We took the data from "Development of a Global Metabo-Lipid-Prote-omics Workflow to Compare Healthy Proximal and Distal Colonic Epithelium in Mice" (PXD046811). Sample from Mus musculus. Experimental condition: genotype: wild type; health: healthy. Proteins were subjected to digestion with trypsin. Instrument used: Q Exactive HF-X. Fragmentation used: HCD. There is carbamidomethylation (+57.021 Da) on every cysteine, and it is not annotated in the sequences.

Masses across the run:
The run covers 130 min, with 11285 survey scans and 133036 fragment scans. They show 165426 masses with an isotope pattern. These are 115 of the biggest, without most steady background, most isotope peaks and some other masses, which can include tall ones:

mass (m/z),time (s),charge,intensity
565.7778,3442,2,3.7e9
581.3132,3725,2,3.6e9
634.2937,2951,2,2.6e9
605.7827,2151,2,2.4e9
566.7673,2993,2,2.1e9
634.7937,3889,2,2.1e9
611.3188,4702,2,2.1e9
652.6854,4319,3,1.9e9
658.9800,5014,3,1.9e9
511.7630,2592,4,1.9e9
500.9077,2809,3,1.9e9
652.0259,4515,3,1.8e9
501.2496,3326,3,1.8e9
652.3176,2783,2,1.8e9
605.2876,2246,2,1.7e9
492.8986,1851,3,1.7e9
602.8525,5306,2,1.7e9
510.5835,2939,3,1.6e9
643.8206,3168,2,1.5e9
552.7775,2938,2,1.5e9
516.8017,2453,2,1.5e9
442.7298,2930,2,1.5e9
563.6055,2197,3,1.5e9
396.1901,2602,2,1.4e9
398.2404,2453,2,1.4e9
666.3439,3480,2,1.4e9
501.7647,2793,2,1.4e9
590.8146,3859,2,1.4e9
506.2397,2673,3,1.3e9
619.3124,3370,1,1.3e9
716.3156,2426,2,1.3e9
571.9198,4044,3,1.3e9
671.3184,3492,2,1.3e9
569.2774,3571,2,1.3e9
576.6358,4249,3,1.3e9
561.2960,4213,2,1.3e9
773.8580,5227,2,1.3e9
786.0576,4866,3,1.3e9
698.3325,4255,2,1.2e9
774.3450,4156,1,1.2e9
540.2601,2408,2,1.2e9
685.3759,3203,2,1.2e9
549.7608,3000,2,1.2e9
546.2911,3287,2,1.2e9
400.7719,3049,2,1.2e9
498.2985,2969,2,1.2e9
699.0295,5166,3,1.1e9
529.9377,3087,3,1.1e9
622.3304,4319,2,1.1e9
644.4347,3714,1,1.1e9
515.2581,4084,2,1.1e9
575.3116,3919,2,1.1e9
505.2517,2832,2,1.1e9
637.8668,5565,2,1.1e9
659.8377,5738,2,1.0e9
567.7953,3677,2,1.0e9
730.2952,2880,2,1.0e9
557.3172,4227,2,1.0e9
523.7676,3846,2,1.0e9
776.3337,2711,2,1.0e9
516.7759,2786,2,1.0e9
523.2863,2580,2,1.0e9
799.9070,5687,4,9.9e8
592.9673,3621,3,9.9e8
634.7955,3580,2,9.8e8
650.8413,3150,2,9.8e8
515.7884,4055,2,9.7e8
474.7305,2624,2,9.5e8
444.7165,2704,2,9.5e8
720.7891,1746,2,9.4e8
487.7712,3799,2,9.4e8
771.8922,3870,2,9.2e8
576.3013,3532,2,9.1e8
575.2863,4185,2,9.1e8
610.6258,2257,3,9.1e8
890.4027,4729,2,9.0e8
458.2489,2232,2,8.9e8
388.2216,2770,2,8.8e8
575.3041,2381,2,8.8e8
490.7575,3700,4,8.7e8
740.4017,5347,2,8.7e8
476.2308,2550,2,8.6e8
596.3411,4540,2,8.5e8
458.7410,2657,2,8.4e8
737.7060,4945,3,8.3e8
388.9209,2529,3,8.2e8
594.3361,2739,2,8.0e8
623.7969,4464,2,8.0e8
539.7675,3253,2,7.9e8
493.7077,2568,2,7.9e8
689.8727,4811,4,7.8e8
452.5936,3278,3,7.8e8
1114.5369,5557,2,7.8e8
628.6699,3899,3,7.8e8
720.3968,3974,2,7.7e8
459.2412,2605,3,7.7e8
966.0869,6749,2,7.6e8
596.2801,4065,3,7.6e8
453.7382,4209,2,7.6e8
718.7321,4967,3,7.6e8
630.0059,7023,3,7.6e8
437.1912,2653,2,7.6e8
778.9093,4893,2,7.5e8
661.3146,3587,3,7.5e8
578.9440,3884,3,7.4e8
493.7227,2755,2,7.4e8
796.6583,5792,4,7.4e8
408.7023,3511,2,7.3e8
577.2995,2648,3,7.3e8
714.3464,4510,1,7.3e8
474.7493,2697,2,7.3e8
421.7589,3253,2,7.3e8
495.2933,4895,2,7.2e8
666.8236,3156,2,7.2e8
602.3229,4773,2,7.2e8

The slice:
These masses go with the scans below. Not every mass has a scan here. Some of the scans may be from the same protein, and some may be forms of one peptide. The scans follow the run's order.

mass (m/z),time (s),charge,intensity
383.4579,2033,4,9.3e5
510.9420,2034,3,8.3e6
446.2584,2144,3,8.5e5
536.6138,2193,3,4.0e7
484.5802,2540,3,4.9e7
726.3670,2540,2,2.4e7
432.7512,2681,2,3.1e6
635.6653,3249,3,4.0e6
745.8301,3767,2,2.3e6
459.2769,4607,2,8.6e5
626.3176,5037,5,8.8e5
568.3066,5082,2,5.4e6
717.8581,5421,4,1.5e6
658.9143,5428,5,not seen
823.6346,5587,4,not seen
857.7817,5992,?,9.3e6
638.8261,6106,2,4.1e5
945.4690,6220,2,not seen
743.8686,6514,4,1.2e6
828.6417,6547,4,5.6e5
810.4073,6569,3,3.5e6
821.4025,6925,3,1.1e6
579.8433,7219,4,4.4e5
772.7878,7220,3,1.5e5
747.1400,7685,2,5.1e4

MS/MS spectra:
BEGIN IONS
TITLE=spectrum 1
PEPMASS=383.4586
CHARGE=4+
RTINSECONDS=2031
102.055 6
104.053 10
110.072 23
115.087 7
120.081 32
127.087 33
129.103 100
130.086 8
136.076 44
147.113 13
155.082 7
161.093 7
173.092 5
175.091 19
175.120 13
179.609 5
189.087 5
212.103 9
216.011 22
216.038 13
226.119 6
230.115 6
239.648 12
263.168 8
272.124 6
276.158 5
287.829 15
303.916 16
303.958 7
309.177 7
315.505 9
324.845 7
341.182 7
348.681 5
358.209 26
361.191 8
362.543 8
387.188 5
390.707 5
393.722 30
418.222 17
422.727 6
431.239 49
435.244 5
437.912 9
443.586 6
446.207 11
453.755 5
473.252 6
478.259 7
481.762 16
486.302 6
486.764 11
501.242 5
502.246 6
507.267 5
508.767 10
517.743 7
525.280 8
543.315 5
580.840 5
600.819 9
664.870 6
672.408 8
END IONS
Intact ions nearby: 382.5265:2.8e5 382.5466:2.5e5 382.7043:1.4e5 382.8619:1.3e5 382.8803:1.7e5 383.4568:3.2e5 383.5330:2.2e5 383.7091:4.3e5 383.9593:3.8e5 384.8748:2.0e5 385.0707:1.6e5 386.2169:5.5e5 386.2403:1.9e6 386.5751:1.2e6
Candidate sequences:
1) AMKDIHYSVKPNK (0.99)
Source protein: Ribosome maturation protein SBDS (Sbds, P70122)
Ion assignments:
| m/z | ion |
|---|---|
| 104.053 | immonium M |
| 110.072 | immonium H |
| 129.103 | y1-H2O |
| 130.086 | y1-NH3 |
| 136.076 | immonium Y |
| 147.113 | y1 |
| 175.091 | a2 |
| 179.609 | y3^2+ |
| 324.845 | y8^3+ |
| 341.182 | y3-NH3 |
| 348.681 | b6^2+ |
| 358.209 | y3 |
| 362.543 | y9^3+ |
| 443.586 | y11^3+ |
| 446.207 | b4 |
| 478.259 | y8-NH3^2+ |
| 486.302 | y4 |
| 486.764 | y8^2+ |
| 543.315 | y9^2+ |
| 600.819 | y10^2+ |
| 664.870 | y11^2+ |
| 672.408 | y6 |

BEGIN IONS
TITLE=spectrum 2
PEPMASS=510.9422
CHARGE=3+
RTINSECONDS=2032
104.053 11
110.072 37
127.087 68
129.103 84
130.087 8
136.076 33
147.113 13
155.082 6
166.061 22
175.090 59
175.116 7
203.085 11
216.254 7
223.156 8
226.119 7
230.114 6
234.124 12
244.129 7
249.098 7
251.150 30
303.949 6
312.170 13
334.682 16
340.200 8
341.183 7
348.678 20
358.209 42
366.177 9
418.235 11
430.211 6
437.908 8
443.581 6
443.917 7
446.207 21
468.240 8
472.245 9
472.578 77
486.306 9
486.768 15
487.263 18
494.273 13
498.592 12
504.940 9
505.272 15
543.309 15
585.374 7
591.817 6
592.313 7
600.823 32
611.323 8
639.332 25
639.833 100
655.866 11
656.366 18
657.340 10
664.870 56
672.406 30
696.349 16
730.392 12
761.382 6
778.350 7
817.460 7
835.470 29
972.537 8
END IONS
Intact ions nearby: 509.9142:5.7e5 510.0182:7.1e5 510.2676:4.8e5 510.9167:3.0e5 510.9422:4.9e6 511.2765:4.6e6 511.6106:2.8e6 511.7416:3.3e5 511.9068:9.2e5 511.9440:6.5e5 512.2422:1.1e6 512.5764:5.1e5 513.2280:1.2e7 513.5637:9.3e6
The same neutral mass as scan 1, at another charge and at about the same time. Recurring here: that scan's y3, y4, y6, y8^2+, y9^2+, y10^2+, y11^2+ and y11^3+.
Candidate sequences:
1) AMKDIHYSVKPNK (0.99)
Source protein: Ribosome maturation protein SBDS (Sbds, P70122)
Ion assignments:
| m/z | ion |
|---|---|
| 104.053 | immonium M |
| 110.072 | immonium H |
| 129.103 | y1-H2O |
| 130.087 | y1-NH3 |
| 136.076 | immonium Y |
| 147.113 | y1 |
| 175.090 | a2 |
| 203.085 | b2 |
| 223.156 | int IH-CO |
| 244.129 | y2-NH3 |
| 251.150 | int IH |
| 340.200 | y3-H2O |
| 341.183 | y3-NH3 |
| 348.678 | b6^2+ |
| 358.209 | y3 |
| 366.177 | int DIH |
| 418.235 | y7^2+ |
| 430.211 | b7^2+ |
| 443.581 | y11^3+ |
| 443.917 | y11^3+ isotope |
| 446.207 | b4 |
| 486.306 | y4 |
| 486.768 | y8^2+ |
| 487.263 | y12^3+ |
| 494.273 | int KDIH |
| 504.940 | precursor-H2O^3+ |
| 505.272 | precursor-NH3^3+ |
| 543.309 | y9^2+ |
| 585.374 | y5 |
| 591.817 | y10-H2O^2+ |
| 592.313 | y10-NH3^2+ |
| 600.823 | y10^2+ |
| 655.866 | y11-H2O^2+ |
| 664.870 | y11^2+ |
| 672.406 | y6 |
| 696.349 | b6 |
| 730.392 | y12^2+ |
| 817.460 | y7-H2O |
| 835.470 | y7 |
| 972.537 | y8 |

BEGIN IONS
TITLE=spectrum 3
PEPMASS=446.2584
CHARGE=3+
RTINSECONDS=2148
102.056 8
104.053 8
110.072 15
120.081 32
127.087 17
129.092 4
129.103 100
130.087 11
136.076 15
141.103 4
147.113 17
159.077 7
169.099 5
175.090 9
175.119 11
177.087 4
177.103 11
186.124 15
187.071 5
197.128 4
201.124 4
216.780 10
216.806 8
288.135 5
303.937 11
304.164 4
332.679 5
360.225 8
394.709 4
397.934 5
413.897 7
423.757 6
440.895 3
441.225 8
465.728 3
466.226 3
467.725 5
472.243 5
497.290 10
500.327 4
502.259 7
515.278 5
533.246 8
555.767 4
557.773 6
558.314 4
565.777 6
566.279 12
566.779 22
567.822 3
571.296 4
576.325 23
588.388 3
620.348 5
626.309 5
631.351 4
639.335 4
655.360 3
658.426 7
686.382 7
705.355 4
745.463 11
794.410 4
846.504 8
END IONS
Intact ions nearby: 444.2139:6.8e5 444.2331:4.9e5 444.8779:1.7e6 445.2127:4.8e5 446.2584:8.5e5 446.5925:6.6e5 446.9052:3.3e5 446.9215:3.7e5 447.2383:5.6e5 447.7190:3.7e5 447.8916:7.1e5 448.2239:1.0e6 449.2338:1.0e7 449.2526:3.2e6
Candidate sequences:
1) GKGTFTSGLKGGVK (0.99)
Source protein: Succinate--CoA ligase [ADP-forming] subunit beta, mitochondrial (Sucla2, Q9Z2I9)
Ion assignments:
| m/z | ion |
|---|---|
| 120.081 | immonium F |
| 129.103 | y1-H2O |
| 130.087 | y1-NH3 |
| 147.113 | y1 |
| 169.099 | b2-NH3 |
| 186.124 | b2 |
| 360.225 | y4 |
| 423.757 | y9^2+ |
| 497.290 | y10^2+ |
| 576.325 | y12^2+ |
| 658.426 | y7 |
| 745.463 | y8 |
| 846.504 | y9 |

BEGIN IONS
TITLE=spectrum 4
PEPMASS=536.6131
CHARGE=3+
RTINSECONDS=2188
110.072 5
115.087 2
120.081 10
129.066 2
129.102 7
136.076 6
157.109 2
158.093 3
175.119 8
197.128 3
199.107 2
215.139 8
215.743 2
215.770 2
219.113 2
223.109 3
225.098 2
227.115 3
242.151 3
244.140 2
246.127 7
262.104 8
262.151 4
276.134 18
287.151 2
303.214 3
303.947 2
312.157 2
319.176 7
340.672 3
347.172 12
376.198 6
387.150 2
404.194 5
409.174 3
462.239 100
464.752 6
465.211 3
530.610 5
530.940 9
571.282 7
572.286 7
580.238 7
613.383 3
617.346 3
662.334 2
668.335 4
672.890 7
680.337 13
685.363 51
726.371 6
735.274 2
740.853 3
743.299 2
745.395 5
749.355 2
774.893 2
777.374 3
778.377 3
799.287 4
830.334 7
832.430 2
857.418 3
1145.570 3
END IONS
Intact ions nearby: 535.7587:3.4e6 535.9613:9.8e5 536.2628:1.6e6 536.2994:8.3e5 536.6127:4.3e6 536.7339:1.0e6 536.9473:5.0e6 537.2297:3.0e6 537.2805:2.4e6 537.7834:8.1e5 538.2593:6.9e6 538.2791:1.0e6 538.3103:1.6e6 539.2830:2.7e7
Candidate sequences:
1) RNVLSDSRPASYSR (0.90)
Source protein: Coronin-1B (Coro1b, Q9WUM3)
Ion assignments:
| m/z | ion |
|---|---|
| 136.076 | immonium Y |
| 157.109 | y1-H2O |
| 158.093 | y1-NH3 |
| 175.119 | y1 |
| 244.140 | y2-H2O |
| 262.151 | y2 |
| 340.672 | y6^2+ |
| 409.174 | int ASYS |
| 462.239 | y8^2+ |
| 464.752 | b8^2+ |
| 530.610 | precursor-H2O^3+ |
| 530.940 | precursor-NH3^3+ |
| 668.335 | b6-NH3 |
| 680.337 | y6 |
| 685.363 | b6 |
| 726.371 | y13^2+ |

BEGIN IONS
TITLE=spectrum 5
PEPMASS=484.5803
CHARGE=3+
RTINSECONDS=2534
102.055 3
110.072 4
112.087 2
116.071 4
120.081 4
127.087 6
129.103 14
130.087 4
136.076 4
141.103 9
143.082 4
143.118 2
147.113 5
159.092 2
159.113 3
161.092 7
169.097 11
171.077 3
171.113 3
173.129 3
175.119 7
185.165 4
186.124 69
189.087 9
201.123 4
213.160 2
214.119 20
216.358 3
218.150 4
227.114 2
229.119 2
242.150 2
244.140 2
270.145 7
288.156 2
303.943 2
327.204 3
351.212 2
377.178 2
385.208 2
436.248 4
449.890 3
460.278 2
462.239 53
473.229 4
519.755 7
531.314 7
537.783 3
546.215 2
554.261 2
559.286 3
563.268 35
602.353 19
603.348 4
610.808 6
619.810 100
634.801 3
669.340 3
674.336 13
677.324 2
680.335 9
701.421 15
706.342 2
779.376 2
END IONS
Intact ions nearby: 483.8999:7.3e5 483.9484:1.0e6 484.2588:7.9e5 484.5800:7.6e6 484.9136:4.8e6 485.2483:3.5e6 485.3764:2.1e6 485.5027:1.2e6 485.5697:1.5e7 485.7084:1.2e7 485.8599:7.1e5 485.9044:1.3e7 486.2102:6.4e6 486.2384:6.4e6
Relative to scan 4, this peptide measures about 156.10 Da lighter. Shared peaks include scan 4's y1, y6 and y8^2+.
Candidate sequences:
1) NVLSDSRPASYSR (0.99)
Source protein: Coronin-1B (Coro1b, Q9WUM3)
Ion assignments:
| m/z | ion |
|---|---|
| 112.087 | immonium R-NH3 |
| 136.076 | immonium Y |
| 141.103 | int PA-CO |
| 169.097 | int PA |
| 173.129 | int LS-CO |
| 175.119 | y1 |
| 185.165 | int VL-CO |
| 186.124 | a2 |
| 201.123 | int LS |
| 213.160 | int VL |
| 214.119 | b2 |
| 244.140 | y2-H2O |
| 327.204 | b3 |
| 462.239 | y8^2+ |
| 519.755 | y9^2+ |
| 554.261 | y10-H2O^2+ |
| 563.268 | y10^2+ |
| 610.808 | y11-H2O^2+ |
| 619.810 | y11^2+ |
| 669.340 | y12^2+ |
| 680.335 | y6 |

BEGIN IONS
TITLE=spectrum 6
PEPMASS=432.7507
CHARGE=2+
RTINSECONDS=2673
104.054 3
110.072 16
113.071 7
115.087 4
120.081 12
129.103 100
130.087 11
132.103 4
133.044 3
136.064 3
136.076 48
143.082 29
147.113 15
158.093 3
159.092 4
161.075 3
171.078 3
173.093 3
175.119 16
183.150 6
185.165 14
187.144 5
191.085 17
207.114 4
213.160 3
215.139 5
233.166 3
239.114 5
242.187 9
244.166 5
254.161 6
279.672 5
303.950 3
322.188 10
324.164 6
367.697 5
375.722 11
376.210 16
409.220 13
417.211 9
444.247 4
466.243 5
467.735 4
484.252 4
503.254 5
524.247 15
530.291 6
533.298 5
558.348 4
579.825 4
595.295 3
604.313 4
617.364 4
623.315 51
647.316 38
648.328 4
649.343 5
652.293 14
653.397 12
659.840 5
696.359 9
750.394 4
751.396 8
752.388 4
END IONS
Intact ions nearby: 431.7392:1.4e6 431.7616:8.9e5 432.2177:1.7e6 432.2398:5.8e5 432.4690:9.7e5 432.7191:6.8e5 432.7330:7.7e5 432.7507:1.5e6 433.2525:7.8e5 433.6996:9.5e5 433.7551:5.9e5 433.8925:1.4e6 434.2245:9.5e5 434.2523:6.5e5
Candidate sequences:
1) LKVDSFR (0.99)
Source protein: Proteasome activator complex subunit 3 (Psme3, P61290)
Ion assignments:
| m/z | ion |
|---|---|
| 120.081 | immonium F |
| 158.093 | y1-NH3 |
| 175.119 | y1 |
| 242.187 | b2 |
| 322.188 | y2 |
| 367.697 | y6-NH3^2+ |
| 376.210 | y6^2+ |
| 409.220 | y3 |
| 524.247 | y4 |
| 623.315 | y5 |

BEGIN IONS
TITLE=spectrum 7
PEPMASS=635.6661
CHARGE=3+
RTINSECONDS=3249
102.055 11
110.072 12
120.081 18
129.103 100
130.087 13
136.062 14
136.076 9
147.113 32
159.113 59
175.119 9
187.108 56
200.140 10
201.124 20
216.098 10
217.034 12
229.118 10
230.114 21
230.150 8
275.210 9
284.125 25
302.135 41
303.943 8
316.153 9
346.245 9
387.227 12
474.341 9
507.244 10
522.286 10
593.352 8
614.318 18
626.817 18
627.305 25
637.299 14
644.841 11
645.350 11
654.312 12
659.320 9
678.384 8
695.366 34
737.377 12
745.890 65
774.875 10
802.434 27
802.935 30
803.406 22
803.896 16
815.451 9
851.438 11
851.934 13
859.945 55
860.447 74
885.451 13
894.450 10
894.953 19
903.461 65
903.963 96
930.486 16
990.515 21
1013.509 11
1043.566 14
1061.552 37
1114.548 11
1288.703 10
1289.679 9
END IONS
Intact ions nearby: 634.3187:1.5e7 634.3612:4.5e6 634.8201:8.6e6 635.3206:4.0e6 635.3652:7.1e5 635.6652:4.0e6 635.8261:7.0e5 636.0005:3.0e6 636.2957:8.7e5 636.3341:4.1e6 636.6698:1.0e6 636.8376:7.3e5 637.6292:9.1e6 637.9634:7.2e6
Candidate sequences:
1) KAPGNYPLAGRQFEEPK isolated at M+3 (0.60)
2) KAPGN(+0.98)YPLAGRQFEEPK isolated at M+2 (0.15)
3) other (0.25)
The 1 Da shift has two readings: isotope or deamidation.
Source protein: Taperin (Tprn, A2AI08), if the peptide is right
Ion assignments (first sequence):
| m/z | ion |
|---|---|
| 102.055 | immonium E |
| 120.081 | immonium F |
| 129.103 | y1-H2O |
| 130.087 | y1-NH3 |
| 136.076 | immonium Y |
| 147.113 | y1 |
| 187.108 | y3^2+ |
| 200.140 | b2 |
| 803.406 | y14^2+ |
| 851.934 | y15^2+ |

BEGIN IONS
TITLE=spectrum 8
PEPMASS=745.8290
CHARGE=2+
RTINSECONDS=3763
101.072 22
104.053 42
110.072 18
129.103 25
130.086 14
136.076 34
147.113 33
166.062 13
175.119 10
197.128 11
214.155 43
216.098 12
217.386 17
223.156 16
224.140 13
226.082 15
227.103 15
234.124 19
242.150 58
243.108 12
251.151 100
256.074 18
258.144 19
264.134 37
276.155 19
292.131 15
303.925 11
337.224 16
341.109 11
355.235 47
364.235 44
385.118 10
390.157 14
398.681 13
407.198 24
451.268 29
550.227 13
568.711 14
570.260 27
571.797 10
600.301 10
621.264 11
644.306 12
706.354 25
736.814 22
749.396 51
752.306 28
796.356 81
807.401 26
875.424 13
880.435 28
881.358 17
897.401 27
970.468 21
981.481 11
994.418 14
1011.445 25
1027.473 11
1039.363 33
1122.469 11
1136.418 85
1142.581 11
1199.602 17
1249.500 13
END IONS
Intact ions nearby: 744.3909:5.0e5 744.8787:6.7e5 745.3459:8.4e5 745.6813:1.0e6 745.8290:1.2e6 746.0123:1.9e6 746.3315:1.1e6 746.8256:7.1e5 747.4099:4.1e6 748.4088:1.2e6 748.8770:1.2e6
Candidate sequences: no peptide assigned

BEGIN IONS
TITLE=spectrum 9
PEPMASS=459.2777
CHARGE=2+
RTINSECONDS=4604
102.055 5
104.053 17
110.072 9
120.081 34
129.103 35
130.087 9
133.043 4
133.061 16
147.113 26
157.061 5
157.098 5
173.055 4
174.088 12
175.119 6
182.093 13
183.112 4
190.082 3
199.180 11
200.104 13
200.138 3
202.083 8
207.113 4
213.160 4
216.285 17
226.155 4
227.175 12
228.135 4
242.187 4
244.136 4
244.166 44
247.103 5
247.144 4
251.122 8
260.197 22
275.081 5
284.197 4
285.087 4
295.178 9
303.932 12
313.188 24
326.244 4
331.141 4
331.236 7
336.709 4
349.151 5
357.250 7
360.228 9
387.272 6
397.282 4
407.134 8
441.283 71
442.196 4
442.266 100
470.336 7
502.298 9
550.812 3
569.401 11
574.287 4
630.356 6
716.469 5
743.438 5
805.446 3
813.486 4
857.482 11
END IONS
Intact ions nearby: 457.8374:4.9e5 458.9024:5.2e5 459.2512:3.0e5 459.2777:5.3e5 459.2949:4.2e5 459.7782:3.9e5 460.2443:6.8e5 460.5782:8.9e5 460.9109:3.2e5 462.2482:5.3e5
Candidate sequences:
1) NSFVLIPK (0.99)
Source protein: Taperin (Tprn, A2AI08)
Ion assignments:
| m/z | ion |
|---|---|
| 120.081 | immonium F |
| 129.103 | y1-H2O |
| 130.087 | y1-NH3 |
| 147.113 | y1 |
| 174.088 | a2 |
| 202.083 | b2 |
| 226.155 | y2-H2O |
| 244.166 | y2 |
| 326.244 | int VLI |
| 331.141 | b3-H2O |
| 349.151 | b3 |
| 357.250 | y3 |
| 360.228 | int FVL |
| 470.336 | y4 |
| 569.401 | y5 |
| 716.469 | y6 |
Another precursor seems to contribute: MFDKNLQDLVR, charge 3, m/z 460.24; its peaks: y1 175.119, y3 387.272, y4 502.298, y5 630.356, y6 743.438, y7 857.482

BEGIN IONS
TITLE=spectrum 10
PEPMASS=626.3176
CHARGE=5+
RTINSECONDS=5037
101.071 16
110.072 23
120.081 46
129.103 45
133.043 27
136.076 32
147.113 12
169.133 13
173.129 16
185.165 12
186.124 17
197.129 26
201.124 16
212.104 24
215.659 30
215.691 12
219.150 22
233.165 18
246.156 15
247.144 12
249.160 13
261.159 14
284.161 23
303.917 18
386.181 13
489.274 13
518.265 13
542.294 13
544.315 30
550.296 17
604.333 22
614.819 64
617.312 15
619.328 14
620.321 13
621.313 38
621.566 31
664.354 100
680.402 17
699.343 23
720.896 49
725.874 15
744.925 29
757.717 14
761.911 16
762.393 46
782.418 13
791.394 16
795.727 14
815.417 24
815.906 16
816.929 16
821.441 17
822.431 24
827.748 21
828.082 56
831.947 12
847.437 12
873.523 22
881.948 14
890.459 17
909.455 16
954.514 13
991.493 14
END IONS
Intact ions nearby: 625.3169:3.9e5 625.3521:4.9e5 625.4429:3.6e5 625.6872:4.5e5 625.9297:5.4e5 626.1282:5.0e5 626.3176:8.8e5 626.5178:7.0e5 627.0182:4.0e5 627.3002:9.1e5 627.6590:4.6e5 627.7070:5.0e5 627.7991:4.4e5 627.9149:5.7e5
Candidate sequences:
1) EKELSIHFVPGCCQLVEEEVNIPSRR isolated at M+2 (0.85)
2) other (0.15)
Source protein: Methionine adenosyltransferase 2 subunit beta (Mat2b, Q99LB6)
Ion assignments:
| m/z | ion |
|---|---|
| 101.071 | immonium Q |
| 110.072 | immonium H |
| 120.081 | immonium F |
| 133.043 | immonium C(cam) |
| 542.294 | b9^2+ |
| 550.296 | y9^2+ |
| 614.819 | y10^2+ |
| 619.328 | b11^2+ |
| 664.354 | y11^2+ |
| 699.343 | b12^2+ |
| 720.896 | y12^2+ |

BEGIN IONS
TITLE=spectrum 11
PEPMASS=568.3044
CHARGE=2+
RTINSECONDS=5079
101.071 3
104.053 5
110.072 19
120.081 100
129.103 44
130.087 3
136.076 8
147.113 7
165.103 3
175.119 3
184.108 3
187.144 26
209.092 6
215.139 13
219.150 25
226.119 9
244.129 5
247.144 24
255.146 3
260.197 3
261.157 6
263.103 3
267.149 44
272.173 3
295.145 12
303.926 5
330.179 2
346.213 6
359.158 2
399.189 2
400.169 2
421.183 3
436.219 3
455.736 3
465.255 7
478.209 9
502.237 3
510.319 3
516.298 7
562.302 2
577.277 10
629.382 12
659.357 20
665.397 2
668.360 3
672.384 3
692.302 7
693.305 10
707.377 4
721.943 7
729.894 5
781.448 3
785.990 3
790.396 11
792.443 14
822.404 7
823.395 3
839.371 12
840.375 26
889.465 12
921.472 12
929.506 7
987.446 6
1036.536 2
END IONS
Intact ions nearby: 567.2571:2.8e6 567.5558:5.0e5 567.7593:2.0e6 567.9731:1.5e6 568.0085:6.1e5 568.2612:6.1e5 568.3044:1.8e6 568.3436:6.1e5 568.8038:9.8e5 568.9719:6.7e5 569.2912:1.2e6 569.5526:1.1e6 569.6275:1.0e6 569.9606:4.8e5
Candidate sequences:
1) VFVMPNGMLK (0.99)
Source protein: Proteasome activator complex subunit 3 (Psme3, P61290)
Ion assignments:
| m/z | ion |
|---|---|
| 104.053 | immonium M |
| 120.081 | immonium F |
| 129.103 | y1-H2O |
| 130.087 | y1-NH3 |
| 147.113 | y1 |
| 219.150 | a2 |
| 247.144 | b2 |
| 260.197 | y2 |
| 330.179 | y6^2+ |
| 346.213 | b3 |
| 400.169 | int MPNG |
| 562.302 | y5 |
| 659.357 | y6 |
| 790.396 | y7 |
| 889.465 | y8 |
| 1036.536 | y9 |

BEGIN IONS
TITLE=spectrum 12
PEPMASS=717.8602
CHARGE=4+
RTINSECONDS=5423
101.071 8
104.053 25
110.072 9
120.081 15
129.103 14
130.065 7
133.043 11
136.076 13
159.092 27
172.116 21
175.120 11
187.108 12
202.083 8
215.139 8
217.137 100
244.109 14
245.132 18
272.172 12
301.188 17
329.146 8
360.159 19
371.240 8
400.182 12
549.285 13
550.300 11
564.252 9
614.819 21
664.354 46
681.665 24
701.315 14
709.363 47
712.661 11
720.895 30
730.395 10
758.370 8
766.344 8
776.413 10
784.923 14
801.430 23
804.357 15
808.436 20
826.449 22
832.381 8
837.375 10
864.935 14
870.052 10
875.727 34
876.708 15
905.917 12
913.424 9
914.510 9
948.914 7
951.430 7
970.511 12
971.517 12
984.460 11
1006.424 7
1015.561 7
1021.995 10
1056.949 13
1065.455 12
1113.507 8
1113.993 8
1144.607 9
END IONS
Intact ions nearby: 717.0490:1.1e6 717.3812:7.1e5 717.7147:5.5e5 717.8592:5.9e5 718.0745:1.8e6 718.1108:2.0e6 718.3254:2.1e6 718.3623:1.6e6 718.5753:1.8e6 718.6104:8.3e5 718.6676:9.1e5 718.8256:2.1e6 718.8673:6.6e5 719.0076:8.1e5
Candidate sequences:
1) ELSIHFVPGCCQLVEEEVNIPSRR (0.90)
Source protein: Methionine adenosyltransferase 2 subunit beta (Mat2b, Q99LB6)
Ion assignments:
| m/z | ion |
|---|---|
| 101.071 | immonium Q |
| 110.072 | immonium H |
| 120.081 | immonium F |
| 133.043 | immonium C(cam) |
| 175.120 | y1 |
| 215.139 | a2 |
| 550.300 | y9^2+ |
| 614.819 | y10^2+ |
| 664.354 | y11^2+ |
| 681.665 | y17^3+ |
| 709.363 | b6-H2O |
| 720.895 | y12^2+ |
| 776.413 | y13-NH3^2+ |
| 784.923 | y13^2+ |
| 808.436 | b7-H2O |
| 826.449 | b7 |
| 864.935 | y14^2+ |
| 1021.995 | y17^2+ |

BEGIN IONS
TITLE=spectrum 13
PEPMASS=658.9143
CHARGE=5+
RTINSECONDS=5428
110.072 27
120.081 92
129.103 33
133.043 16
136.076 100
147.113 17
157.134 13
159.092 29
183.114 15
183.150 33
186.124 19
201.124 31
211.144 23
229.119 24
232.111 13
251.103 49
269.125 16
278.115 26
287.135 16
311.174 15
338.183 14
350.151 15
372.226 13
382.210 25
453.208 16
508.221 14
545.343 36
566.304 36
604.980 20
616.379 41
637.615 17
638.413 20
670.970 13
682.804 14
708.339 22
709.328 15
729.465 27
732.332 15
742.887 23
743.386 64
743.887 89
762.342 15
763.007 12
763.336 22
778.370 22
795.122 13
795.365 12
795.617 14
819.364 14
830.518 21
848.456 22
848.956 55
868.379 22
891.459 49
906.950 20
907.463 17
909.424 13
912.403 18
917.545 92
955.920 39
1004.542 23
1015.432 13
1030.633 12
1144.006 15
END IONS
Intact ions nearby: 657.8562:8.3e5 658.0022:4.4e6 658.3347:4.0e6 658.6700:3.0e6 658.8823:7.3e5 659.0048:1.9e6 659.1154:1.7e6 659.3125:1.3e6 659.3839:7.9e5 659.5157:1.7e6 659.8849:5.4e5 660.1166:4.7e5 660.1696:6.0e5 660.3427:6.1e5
Candidate sequences:
1) LDSLHPDLIYNVSWNHNGSLFCSACKDK (0.90)
Source protein: Coronin-1B (Coro1b, Q9WUM3)
Ion assignments:
| m/z | ion |
|---|---|
| 110.072 | immonium H |
| 120.081 | immonium F |
| 129.103 | y1-H2O |
| 133.043 | immonium C(cam) |
| 136.076 | immonium Y |
| 147.113 | y1 |
| 159.092 | immonium W |
| 201.124 | a2 |
| 229.119 | b2 |
| 338.183 | int SLH |
| 372.226 | y3-H2O |
| 453.208 | int DSLH |
| 508.221 | y8^2+ |
| 637.615 | y16^3+ |
| 708.339 | y6 |
| 762.342 | y13^2+ |
| 763.007 | y19^3+ |
| 763.336 | y19^3+ isotope |
| 778.370 | b7 |
| 819.364 | y14^2+ |
| 891.459 | b8 |
| 912.403 | y15^2+ |
| 955.920 | y16^2+ |
| 1004.542 | b9 |
| 1015.432 | y8 |
| 1144.006 | y19^2+ |
Another precursor seems to contribute: AGASISTLAGLSLR, charge 2, m/z 658.88; its peaks: b4 287.135, y5 545.343, y6 616.379, y7 729.465, y9 917.545, y10 1030.633

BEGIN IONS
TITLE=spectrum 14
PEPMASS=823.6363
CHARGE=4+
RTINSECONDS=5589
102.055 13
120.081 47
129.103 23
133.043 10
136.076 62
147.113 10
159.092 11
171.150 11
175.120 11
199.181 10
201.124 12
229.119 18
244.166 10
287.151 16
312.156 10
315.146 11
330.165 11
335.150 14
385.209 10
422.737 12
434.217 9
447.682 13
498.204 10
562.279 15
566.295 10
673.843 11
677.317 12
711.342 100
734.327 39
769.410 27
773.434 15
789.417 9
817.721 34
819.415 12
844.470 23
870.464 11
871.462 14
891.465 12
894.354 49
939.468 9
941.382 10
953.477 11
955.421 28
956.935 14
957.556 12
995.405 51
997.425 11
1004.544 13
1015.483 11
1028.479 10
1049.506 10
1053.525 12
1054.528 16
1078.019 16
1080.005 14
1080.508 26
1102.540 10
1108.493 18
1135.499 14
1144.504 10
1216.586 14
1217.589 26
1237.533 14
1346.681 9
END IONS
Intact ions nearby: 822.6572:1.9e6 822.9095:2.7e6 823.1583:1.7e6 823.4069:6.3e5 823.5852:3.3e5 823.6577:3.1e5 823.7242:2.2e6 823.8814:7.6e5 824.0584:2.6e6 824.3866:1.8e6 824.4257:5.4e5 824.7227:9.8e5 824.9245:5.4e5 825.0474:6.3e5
Candidate sequences:
1) LDSLHPDLIYNVSWNHN(+0.98)GSLFCSACKDK (0.35)
2) LDSLHPDLIYN(+0.98)VSWNHNGSLFCSACKDK (0.15)
3) LDSLHPDLIYNVSWN(+0.98)HNGSLFCSACKDK (0.10)
4) other (0.40)
Same sequence; the site is what is uncertain.
Source protein: Coronin-1B (Coro1b, Q9WUM3), if the peptide is right
Ion assignments (first sequence):
| m/z | ion |
|---|---|
| 120.081 | immonium F |
| 129.103 | y1-H2O |
| 133.043 | immonium C(cam) |
| 136.076 | immonium Y |
| 147.113 | y1 |
| 159.092 | immonium W |
| 201.124 | a2 |
| 229.119 | b2 |
| 566.295 | b5 |
| 891.465 | b8 |
| 997.425 | y8-H2O |
| 1004.544 | b9 |
| 1135.499 | y19-H2O^2+ |
| 1144.504 | y19^2+ |

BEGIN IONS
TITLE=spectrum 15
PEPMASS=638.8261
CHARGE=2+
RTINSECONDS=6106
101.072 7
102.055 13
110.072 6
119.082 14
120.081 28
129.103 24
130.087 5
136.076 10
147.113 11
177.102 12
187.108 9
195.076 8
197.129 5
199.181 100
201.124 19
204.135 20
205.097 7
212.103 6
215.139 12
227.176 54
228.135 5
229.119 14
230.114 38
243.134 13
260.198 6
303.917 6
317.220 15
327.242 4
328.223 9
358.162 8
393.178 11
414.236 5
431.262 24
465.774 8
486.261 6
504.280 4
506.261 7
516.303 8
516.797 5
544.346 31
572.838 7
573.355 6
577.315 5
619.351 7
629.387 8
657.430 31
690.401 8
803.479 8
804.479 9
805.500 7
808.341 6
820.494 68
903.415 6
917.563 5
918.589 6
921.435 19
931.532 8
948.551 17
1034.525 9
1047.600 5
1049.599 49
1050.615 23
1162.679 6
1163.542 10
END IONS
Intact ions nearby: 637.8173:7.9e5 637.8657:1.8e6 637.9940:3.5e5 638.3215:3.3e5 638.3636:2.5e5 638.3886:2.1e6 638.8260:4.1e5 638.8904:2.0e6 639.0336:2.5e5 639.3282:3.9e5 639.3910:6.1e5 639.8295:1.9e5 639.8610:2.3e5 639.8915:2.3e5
Candidate sequences:
1) IEISQSDSLER (0.55)
2) other (0.45)
Source protein: Lutropin-choriogonadotropic hormone receptor (Lhcgr, P30730), if the peptide is right
Ion assignments:
| m/z | ion |
|---|---|
| 101.072 | immonium Q |
| 102.055 | immonium E |
| 215.139 | a2 |
| 243.134 | b2 |
| 328.223 | a3 |
| 486.261 | y4-H2O |
| 504.280 | y4 |
| 903.415 | y8-H2O |
| 921.435 | y8 |
| 1034.525 | y9 |
| 1163.542 | y10 |
Another precursor seems to contribute: LLTQYILNLGK, charge 2, m/z 638.39; its peaks: y1 147.113, y2 204.135, b2 227.176, y3 317.220, y4 431.262, y5 544.346, b5 619.351, y6 657.430, y7 820.494, y8 948.551, y9 1049.599

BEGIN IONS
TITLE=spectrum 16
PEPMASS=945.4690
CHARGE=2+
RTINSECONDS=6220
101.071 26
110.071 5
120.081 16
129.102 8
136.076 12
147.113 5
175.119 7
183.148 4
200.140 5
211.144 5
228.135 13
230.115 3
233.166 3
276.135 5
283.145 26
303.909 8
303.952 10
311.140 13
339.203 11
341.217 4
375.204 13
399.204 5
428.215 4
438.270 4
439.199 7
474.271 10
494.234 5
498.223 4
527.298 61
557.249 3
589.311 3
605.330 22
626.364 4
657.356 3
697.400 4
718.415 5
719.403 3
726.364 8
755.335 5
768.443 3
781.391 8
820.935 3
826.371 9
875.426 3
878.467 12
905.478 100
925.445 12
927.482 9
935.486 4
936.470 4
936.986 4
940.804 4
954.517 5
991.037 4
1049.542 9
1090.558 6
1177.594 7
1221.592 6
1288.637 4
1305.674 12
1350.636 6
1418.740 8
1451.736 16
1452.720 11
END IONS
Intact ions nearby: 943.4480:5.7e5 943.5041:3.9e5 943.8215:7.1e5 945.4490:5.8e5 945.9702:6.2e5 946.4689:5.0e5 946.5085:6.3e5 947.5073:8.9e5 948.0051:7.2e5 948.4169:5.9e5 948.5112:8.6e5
Candidate sequences:
1) YFQPGDEVWAAVPPWK (0.99)
Source protein: NAD(P)H oxidoreductase RTN4IP1, mitochondrial (Rtn4ip1, Q924D0)
Ion assignments:
| m/z | ion |
|---|---|
| 101.071 | immonium Q |
| 120.081 | immonium F |
| 129.102 | y1-H2O |
| 136.076 | immonium Y |
| 147.113 | y1 |
| 283.145 | a2 |
| 311.140 | b2 |
| 339.203 | int AAVP |
| 439.199 | b3 |
| 498.223 | int PGDEV |
| 527.298 | y4 |
| 626.364 | y5 |
| 697.400 | y6 |
| 726.364 | y13^2+ |
| 768.443 | y7 |
| 781.391 | y14-H2O^2+ |
| 936.470 | precursor-H2O^2+ |
| 954.517 | y8 |
| 1451.736 | y13 |

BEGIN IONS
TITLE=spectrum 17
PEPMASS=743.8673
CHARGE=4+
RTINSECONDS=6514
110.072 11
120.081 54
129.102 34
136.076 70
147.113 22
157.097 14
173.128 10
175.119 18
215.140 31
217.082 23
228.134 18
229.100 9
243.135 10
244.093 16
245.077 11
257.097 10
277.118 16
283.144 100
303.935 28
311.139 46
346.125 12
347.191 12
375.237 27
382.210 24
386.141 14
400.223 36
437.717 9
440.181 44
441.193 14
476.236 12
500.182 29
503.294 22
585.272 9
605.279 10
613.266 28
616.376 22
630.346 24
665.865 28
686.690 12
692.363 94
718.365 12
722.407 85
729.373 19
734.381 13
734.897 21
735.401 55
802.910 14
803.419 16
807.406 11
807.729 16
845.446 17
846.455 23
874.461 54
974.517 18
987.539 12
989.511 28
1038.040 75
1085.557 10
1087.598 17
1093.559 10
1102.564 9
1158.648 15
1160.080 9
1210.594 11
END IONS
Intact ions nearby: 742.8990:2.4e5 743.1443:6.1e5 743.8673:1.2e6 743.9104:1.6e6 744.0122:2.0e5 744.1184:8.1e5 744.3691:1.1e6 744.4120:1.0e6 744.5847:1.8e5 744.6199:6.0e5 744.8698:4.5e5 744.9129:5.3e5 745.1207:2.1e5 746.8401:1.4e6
Candidate sequences:
1) YFEITDEPPYIHFLNTFTSKEPQR (0.99)
Source protein: Coronin-1B (Coro1b, Q9WUM3)
Ion assignments:
| m/z | ion |
|---|---|
| 110.072 | immonium H |
| 120.081 | immonium F |
| 136.076 | immonium Y |
| 175.119 | y1 |
| 215.140 | int IT |
| 217.082 | int TD |
| 228.134 | int LN |
| 243.135 | int EI |
| 245.077 | int DE |
| 277.118 | int FE |
| 283.144 | a2 |
| 311.139 | b2 |
| 346.125 | int TDE |
| 400.223 | y3 |
| 440.181 | b3 |
| 692.363 | y17^3+ |
| 734.381 | y12^2+ |
| 802.910 | y13^2+ |
| 803.419 | y13^2+ isotope |
| 807.406 | y20^3+ |
| 845.446 | y7 |
| 974.517 | y8-H2O |
| 989.511 | y16^2+ |
| 1038.040 | y17^2+ |
| 1093.559 | y9 |
| 1102.564 | y18^2+ |
| 1160.080 | y19^2+ |
| 1210.594 | y20^2+ |

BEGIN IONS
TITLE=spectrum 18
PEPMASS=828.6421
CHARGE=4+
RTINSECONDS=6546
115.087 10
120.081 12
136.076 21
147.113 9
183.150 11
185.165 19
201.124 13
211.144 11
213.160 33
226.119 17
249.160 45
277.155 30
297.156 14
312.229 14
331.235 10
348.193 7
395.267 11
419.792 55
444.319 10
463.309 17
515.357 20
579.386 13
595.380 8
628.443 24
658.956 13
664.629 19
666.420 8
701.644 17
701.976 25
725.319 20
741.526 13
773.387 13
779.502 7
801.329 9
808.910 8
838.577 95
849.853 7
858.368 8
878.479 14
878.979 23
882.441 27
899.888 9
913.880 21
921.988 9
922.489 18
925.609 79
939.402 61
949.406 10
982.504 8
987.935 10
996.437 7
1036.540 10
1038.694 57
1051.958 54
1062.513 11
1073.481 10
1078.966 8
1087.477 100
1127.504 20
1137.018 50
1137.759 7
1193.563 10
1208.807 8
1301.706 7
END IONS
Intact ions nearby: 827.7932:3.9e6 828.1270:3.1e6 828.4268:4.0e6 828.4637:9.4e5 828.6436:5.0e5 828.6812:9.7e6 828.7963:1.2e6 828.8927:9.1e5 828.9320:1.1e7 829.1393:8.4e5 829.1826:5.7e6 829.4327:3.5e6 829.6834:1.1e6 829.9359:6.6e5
Candidate sequences:
1) NCHMGTQVFLCSLFAPVCLDRPIYPCR (0.60)
2) other (0.40)
Source protein: Secreted frizzled-related protein 1 (Sfrp1, Q8C4U3), if the peptide is right
Ion assignments:
| m/z | ion |
|---|---|
| 120.081 | immonium F |
| 136.076 | immonium Y |
| 773.387 | y12^2+ |
| 808.910 | y13^2+ |
| 882.441 | y14^2+ |
| 982.504 | y16^2+ |
| 1062.513 | y17^2+ |
Another precursor seems to contribute: LYAESYERDPSGHDQEPQAVLSPLIAIALK, charge 4, m/z 828.43; its peaks: y1 147.113, b2 277.155, y3 331.235, b3 348.193, y4 444.319, y5 515.357, y6 628.443, y7 741.526, y8 838.577, y9 925.609, y10 1038.694, b9 1127.504, y11 1137.759

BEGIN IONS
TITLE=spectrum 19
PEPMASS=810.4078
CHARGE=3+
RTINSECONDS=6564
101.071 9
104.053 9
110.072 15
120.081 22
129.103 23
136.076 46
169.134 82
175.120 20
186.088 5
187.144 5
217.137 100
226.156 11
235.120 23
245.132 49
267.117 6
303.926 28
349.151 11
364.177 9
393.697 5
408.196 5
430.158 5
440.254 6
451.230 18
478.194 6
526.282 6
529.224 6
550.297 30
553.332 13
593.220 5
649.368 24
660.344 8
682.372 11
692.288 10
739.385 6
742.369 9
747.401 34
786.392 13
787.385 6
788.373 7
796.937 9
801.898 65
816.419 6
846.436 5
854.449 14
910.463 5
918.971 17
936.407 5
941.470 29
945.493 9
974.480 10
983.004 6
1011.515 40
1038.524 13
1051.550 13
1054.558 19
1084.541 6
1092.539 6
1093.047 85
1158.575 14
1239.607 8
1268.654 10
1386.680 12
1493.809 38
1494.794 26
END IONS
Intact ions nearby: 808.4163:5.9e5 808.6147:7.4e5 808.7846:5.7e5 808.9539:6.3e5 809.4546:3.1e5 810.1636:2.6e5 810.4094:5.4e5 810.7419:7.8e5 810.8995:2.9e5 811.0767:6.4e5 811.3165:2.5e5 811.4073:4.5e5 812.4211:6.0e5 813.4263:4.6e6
Candidate sequences:
1) LMYGQEDVPKDVLEYVVFER (0.99)
Source protein: Large ribosomal subunit protein mL45 (Mrpl45, Q9D0Q7)
Ion assignments:
| m/z | ion |
|---|---|
| 101.071 | immonium Q |
| 104.053 | immonium M |
| 120.081 | immonium F |
| 136.076 | immonium Y |
| 175.120 | y1 |
| 186.088 | int GQ |
| 217.137 | a2 |
| 226.156 | int PK |
| 245.132 | b2 |
| 349.151 | int YGQ |
| 408.196 | b3 |
| 430.158 | int GQED |
| 440.254 | int DVPK |
| 451.230 | y3 |
| 478.194 | int YGQE |
| 550.297 | y4 |
| 553.332 | int PKDVL |
| 649.368 | y5 |
| 747.401 | y12^2+ |
| 796.937 | y13^2+ |
| 854.449 | y14^2+ |
| 910.463 | y15-NH3^2+ |
| 918.971 | y15^2+ |
| 936.407 | b8 |
| 941.470 | y7 |
| 974.480 | y16-NH3^2+ |
| 983.004 | y16^2+ |
| 1011.515 | y17^2+ |
| 1054.558 | y8 |
| 1084.541 | y18-NH3^2+ |
| 1093.047 | y18^2+ |
| 1158.575 | y19^2+ |
| 1268.654 | y10 |
| 1493.809 | y12 |

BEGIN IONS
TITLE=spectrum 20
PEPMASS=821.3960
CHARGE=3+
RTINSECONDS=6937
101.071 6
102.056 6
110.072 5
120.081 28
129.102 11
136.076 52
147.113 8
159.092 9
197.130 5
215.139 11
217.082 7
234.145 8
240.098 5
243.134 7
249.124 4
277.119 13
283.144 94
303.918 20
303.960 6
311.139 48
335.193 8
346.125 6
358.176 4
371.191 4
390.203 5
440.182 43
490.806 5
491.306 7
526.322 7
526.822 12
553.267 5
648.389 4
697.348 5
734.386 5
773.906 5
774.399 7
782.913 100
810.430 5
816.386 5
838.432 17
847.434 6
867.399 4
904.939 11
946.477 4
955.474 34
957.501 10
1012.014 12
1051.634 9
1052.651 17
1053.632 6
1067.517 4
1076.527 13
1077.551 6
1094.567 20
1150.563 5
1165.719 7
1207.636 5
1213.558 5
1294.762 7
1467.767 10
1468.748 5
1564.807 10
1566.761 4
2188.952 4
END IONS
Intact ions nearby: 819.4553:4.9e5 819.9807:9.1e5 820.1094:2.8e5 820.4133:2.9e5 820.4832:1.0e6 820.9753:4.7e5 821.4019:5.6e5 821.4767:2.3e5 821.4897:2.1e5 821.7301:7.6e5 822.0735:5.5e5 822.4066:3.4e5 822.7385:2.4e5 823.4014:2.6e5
Compared with scan 17, the neutral mass is about 510.27 Da lighter. Recurring here: that scan's b2 and b3. Moved by the same mass, divided by the ion's charge: that scan's y16^2+ to 734.386 (y12^2+ here), y17^2+ to 782.913 (y13^2+ here), y18^2+ to 847.434 (y14^2+ here), y19^2+ to 904.939 (y15^2+ here), y20^2+ to 955.474 (y16^2+ here).
Candidate sequences:
1) YFEITDEPPYIHFLNTFTSK (0.90)
Source protein: Coronin-1B (Coro1b, Q9WUM3)
Ion assignments:
| m/z | ion |
|---|---|
| 102.056 | immonium E |
| 110.072 | immonium H |
| 120.081 | immonium F |
| 129.102 | y1-H2O |
| 136.076 | immonium Y |
| 147.113 | y1 |
| 159.092 | y3-H2O^2+ |
| 197.130 | int IT-H2O |
| 215.139 | int IT |
| 217.082 | int TD |
| 234.145 | y2 |
| 243.134 | int EI |
| 249.124 | int TF |
| 277.119 | int FE |
| 283.144 | a2 |
| 311.139 | b2 |
| 335.193 | y3 |
| 346.125 | int TDE |
| 358.176 | int PPY |
| 390.203 | int FEI |
| 440.182 | b3 |
| 553.267 | b4 |
| 697.348 | y6 |
| 734.386 | y12^2+ |
| 773.906 | y13-H2O^2+ |
| 774.399 | y13-NH3^2+ |
| 782.913 | y13^2+ |
| 810.430 | y7 |
| 838.432 | y14-H2O^2+ |
| 847.434 | y14^2+ |
| 904.939 | y15^2+ |
| 946.477 | y16-H2O^2+ |
| 955.474 | y16^2+ |
| 957.501 | y8 |
| 1012.014 | y17^2+ |
| 1067.517 | y18-H2O^2+ |
| 1076.527 | y18^2+ |
| 1094.567 | y9 |
| 1207.636 | y10 |
| 1467.767 | y12 |
| 1564.807 | y13 |

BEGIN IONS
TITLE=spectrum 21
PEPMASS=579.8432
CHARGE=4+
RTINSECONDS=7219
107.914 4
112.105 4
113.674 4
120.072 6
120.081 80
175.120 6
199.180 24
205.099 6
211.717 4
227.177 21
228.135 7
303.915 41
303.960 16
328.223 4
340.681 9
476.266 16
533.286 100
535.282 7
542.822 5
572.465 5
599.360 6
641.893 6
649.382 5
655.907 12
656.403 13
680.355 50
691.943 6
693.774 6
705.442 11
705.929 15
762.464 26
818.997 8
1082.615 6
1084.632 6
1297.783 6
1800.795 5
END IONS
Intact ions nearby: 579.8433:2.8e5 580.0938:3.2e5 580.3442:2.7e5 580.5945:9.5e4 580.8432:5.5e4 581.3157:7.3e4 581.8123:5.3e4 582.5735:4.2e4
Candidate sequences:
1) LITSDKKVQAILVNIFGGIMR (0.99)
Source protein: Succinate--CoA ligase [ADP-forming] subunit beta, mitochondrial (Sucla2, Q9Z2I9)
Ion assignments:
| m/z | ion |
|---|---|
| 120.081 | immonium F |
| 175.120 | y1 |
| 199.180 | a2 |
| 205.099 | int FG |
| 227.177 | b2 |
| 228.135 | int VQ |
| 328.223 | b3 |
| 340.681 | y6^2+ |
| 476.266 | y4 |
| 533.286 | y5 |
| 542.822 | b10^2+ |
| 599.360 | b11^2+ |
| 655.907 | b12^2+ |
| 656.403 | b12^2+ isotope |
| 680.355 | y6 |
| 705.442 | b13^2+ |
| 762.464 | b14^2+ |
| 818.997 | b15^2+ |
| 1084.632 | b10 |

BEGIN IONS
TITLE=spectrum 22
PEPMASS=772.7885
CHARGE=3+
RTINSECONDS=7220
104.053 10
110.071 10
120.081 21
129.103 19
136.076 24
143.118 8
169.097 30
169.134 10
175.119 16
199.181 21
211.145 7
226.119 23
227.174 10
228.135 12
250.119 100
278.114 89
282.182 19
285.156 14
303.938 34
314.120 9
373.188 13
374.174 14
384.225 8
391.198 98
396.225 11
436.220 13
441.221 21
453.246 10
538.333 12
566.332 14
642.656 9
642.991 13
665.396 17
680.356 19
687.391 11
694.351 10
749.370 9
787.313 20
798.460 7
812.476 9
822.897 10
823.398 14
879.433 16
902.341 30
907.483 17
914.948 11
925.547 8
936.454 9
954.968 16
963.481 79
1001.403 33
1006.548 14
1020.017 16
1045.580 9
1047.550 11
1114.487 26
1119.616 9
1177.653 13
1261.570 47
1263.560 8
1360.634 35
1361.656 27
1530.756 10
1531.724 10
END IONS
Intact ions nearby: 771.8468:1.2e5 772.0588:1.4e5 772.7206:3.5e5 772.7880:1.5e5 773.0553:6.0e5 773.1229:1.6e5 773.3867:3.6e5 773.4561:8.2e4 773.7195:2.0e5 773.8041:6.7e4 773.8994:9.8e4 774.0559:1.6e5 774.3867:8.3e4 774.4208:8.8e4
Same neutral mass as scan 21, at another charge and at about the same time. The peaks in common include that scan's b2, y1 and y6.
Candidate sequences:
1) LITSDKKVQAILVNIFGGIMR (0.90)
Source protein: Succinate--CoA ligase [ADP-forming] subunit beta, mitochondrial (Sucla2, Q9Z2I9)
Ion assignments:
| m/z | ion |
|---|---|
| 104.053 | immonium M |
| 120.081 | immonium F |
| 175.119 | y1 |
| 199.181 | a2 |
| 227.174 | b2 |
| 680.356 | y6 |
| 907.483 | y8 |
| 1006.548 | y9 |
| 1045.580 | y19^2+ |
| 1119.616 | y10 |
Another precursor seems to contribute: NYLPAINGIVFLVDCADHER, charge 3, m/z 772.72; its peaks: b2 278.114, b3 391.198, y3 441.221, y6 787.313, y7 902.341, y8 1001.403, y9 1114.487, y11 1360.634

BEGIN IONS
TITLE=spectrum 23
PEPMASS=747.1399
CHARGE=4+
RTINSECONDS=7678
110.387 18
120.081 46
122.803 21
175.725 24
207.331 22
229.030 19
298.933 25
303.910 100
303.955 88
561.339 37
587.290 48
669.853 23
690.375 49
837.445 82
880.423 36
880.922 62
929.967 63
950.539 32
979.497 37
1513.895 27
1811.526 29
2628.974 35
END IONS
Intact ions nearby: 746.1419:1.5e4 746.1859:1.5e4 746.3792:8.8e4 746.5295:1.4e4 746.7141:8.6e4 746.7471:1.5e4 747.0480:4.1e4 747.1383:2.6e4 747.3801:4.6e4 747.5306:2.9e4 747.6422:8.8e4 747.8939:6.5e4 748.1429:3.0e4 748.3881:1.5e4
Candidate sequences: not identified

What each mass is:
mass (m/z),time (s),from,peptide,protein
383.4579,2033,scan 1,AMKDIHYSVKPNK,Sbds
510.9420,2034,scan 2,AMKDIHYSVKPNK,Sbds
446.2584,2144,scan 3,GKGTFTSGLKGGVK,Sucla2
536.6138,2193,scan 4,RNVLSDSRPASYSR,Coro1b
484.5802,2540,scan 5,NVLSDSRPASYSR,Coro1b
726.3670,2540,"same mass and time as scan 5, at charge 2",NVLSDSRPASYSR,Coro1b
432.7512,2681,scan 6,LKVDSFR,Psme3
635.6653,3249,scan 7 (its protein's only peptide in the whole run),KAPGNYPLAGRQFEEPK isolated at M+3 (uncertain),"Tprn, if the peptide is right (rests on one peptide)"
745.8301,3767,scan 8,not assigned,-
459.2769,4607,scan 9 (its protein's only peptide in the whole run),NSFVLIPK,Tprn (rests on one peptide)
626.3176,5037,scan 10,EKELSIHFVPGCCQLVEEEVNIPSRR isolated at M+2,Mat2b
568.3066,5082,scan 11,VFVMPNGMLK,Psme3
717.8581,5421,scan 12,ELSIHFVPGCCQLVEEEVNIPSRR,Mat2b
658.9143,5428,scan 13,LDSLHPDLIYNVSWNHNGSLFCSACKDK,Coro1b
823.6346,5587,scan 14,LDSLHPDLIYNVSWNHN(+0.98)GSLFCSACKDK (only a guess),"Coro1b, if the peptide is right"
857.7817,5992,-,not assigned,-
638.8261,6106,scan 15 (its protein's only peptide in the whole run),IEISQSDSLER (uncertain),"Lhcgr, if the peptide is right (rests on one peptide)"
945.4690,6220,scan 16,YFQPGDEVWAAVPPWK,Rtn4ip1
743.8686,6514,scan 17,YFEITDEPPYIHFLNTFTSKEPQR,Coro1b
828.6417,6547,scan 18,NCHMGTQVFLCSLFAPVCLDRPIYPCR (uncertain),"Sfrp1, if the peptide is right"
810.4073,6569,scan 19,LMYGQEDVPKDVLEYVVFER,Mrpl45
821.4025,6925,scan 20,YFEITDEPPYIHFLNTFTSK,Coro1b
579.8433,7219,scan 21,LITSDKKVQAILVNIFGGIMR,Sucla2
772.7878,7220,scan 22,LITSDKKVQAILVNIFGGIMR,Sucla2
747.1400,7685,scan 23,not assigned,-

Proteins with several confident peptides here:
- Scans 3, 21 and 22: 2 peptides of Succinate--CoA ligase [ADP-forming] subunit beta, mitochondrial (Sucla2, Q9Z2I9). These scans cover residues 107-120 and 363-383 of its 463 residues.
- Scans 4, 5, 13, 17 and 20: 5 peptides of Coronin-1B (Coro1b, Q9WUM3). These scans cover residues 171-198, 294-317 and 409-422 of its 484 residues. Scan 14 may belong here too.
- Scans 6 and 11: 2 peptides of Proteasome activator complex subunit 3 (Psme3, P61290). These scans cover residues 13-19 and 101-110 of its 254 residues.
- Scans 10 and 12: 2 peptides of Methionine adenosyltransferase 2 subunit beta (Mat2b, Q99LB6). These scans cover residues 5-30 of its 334 residues.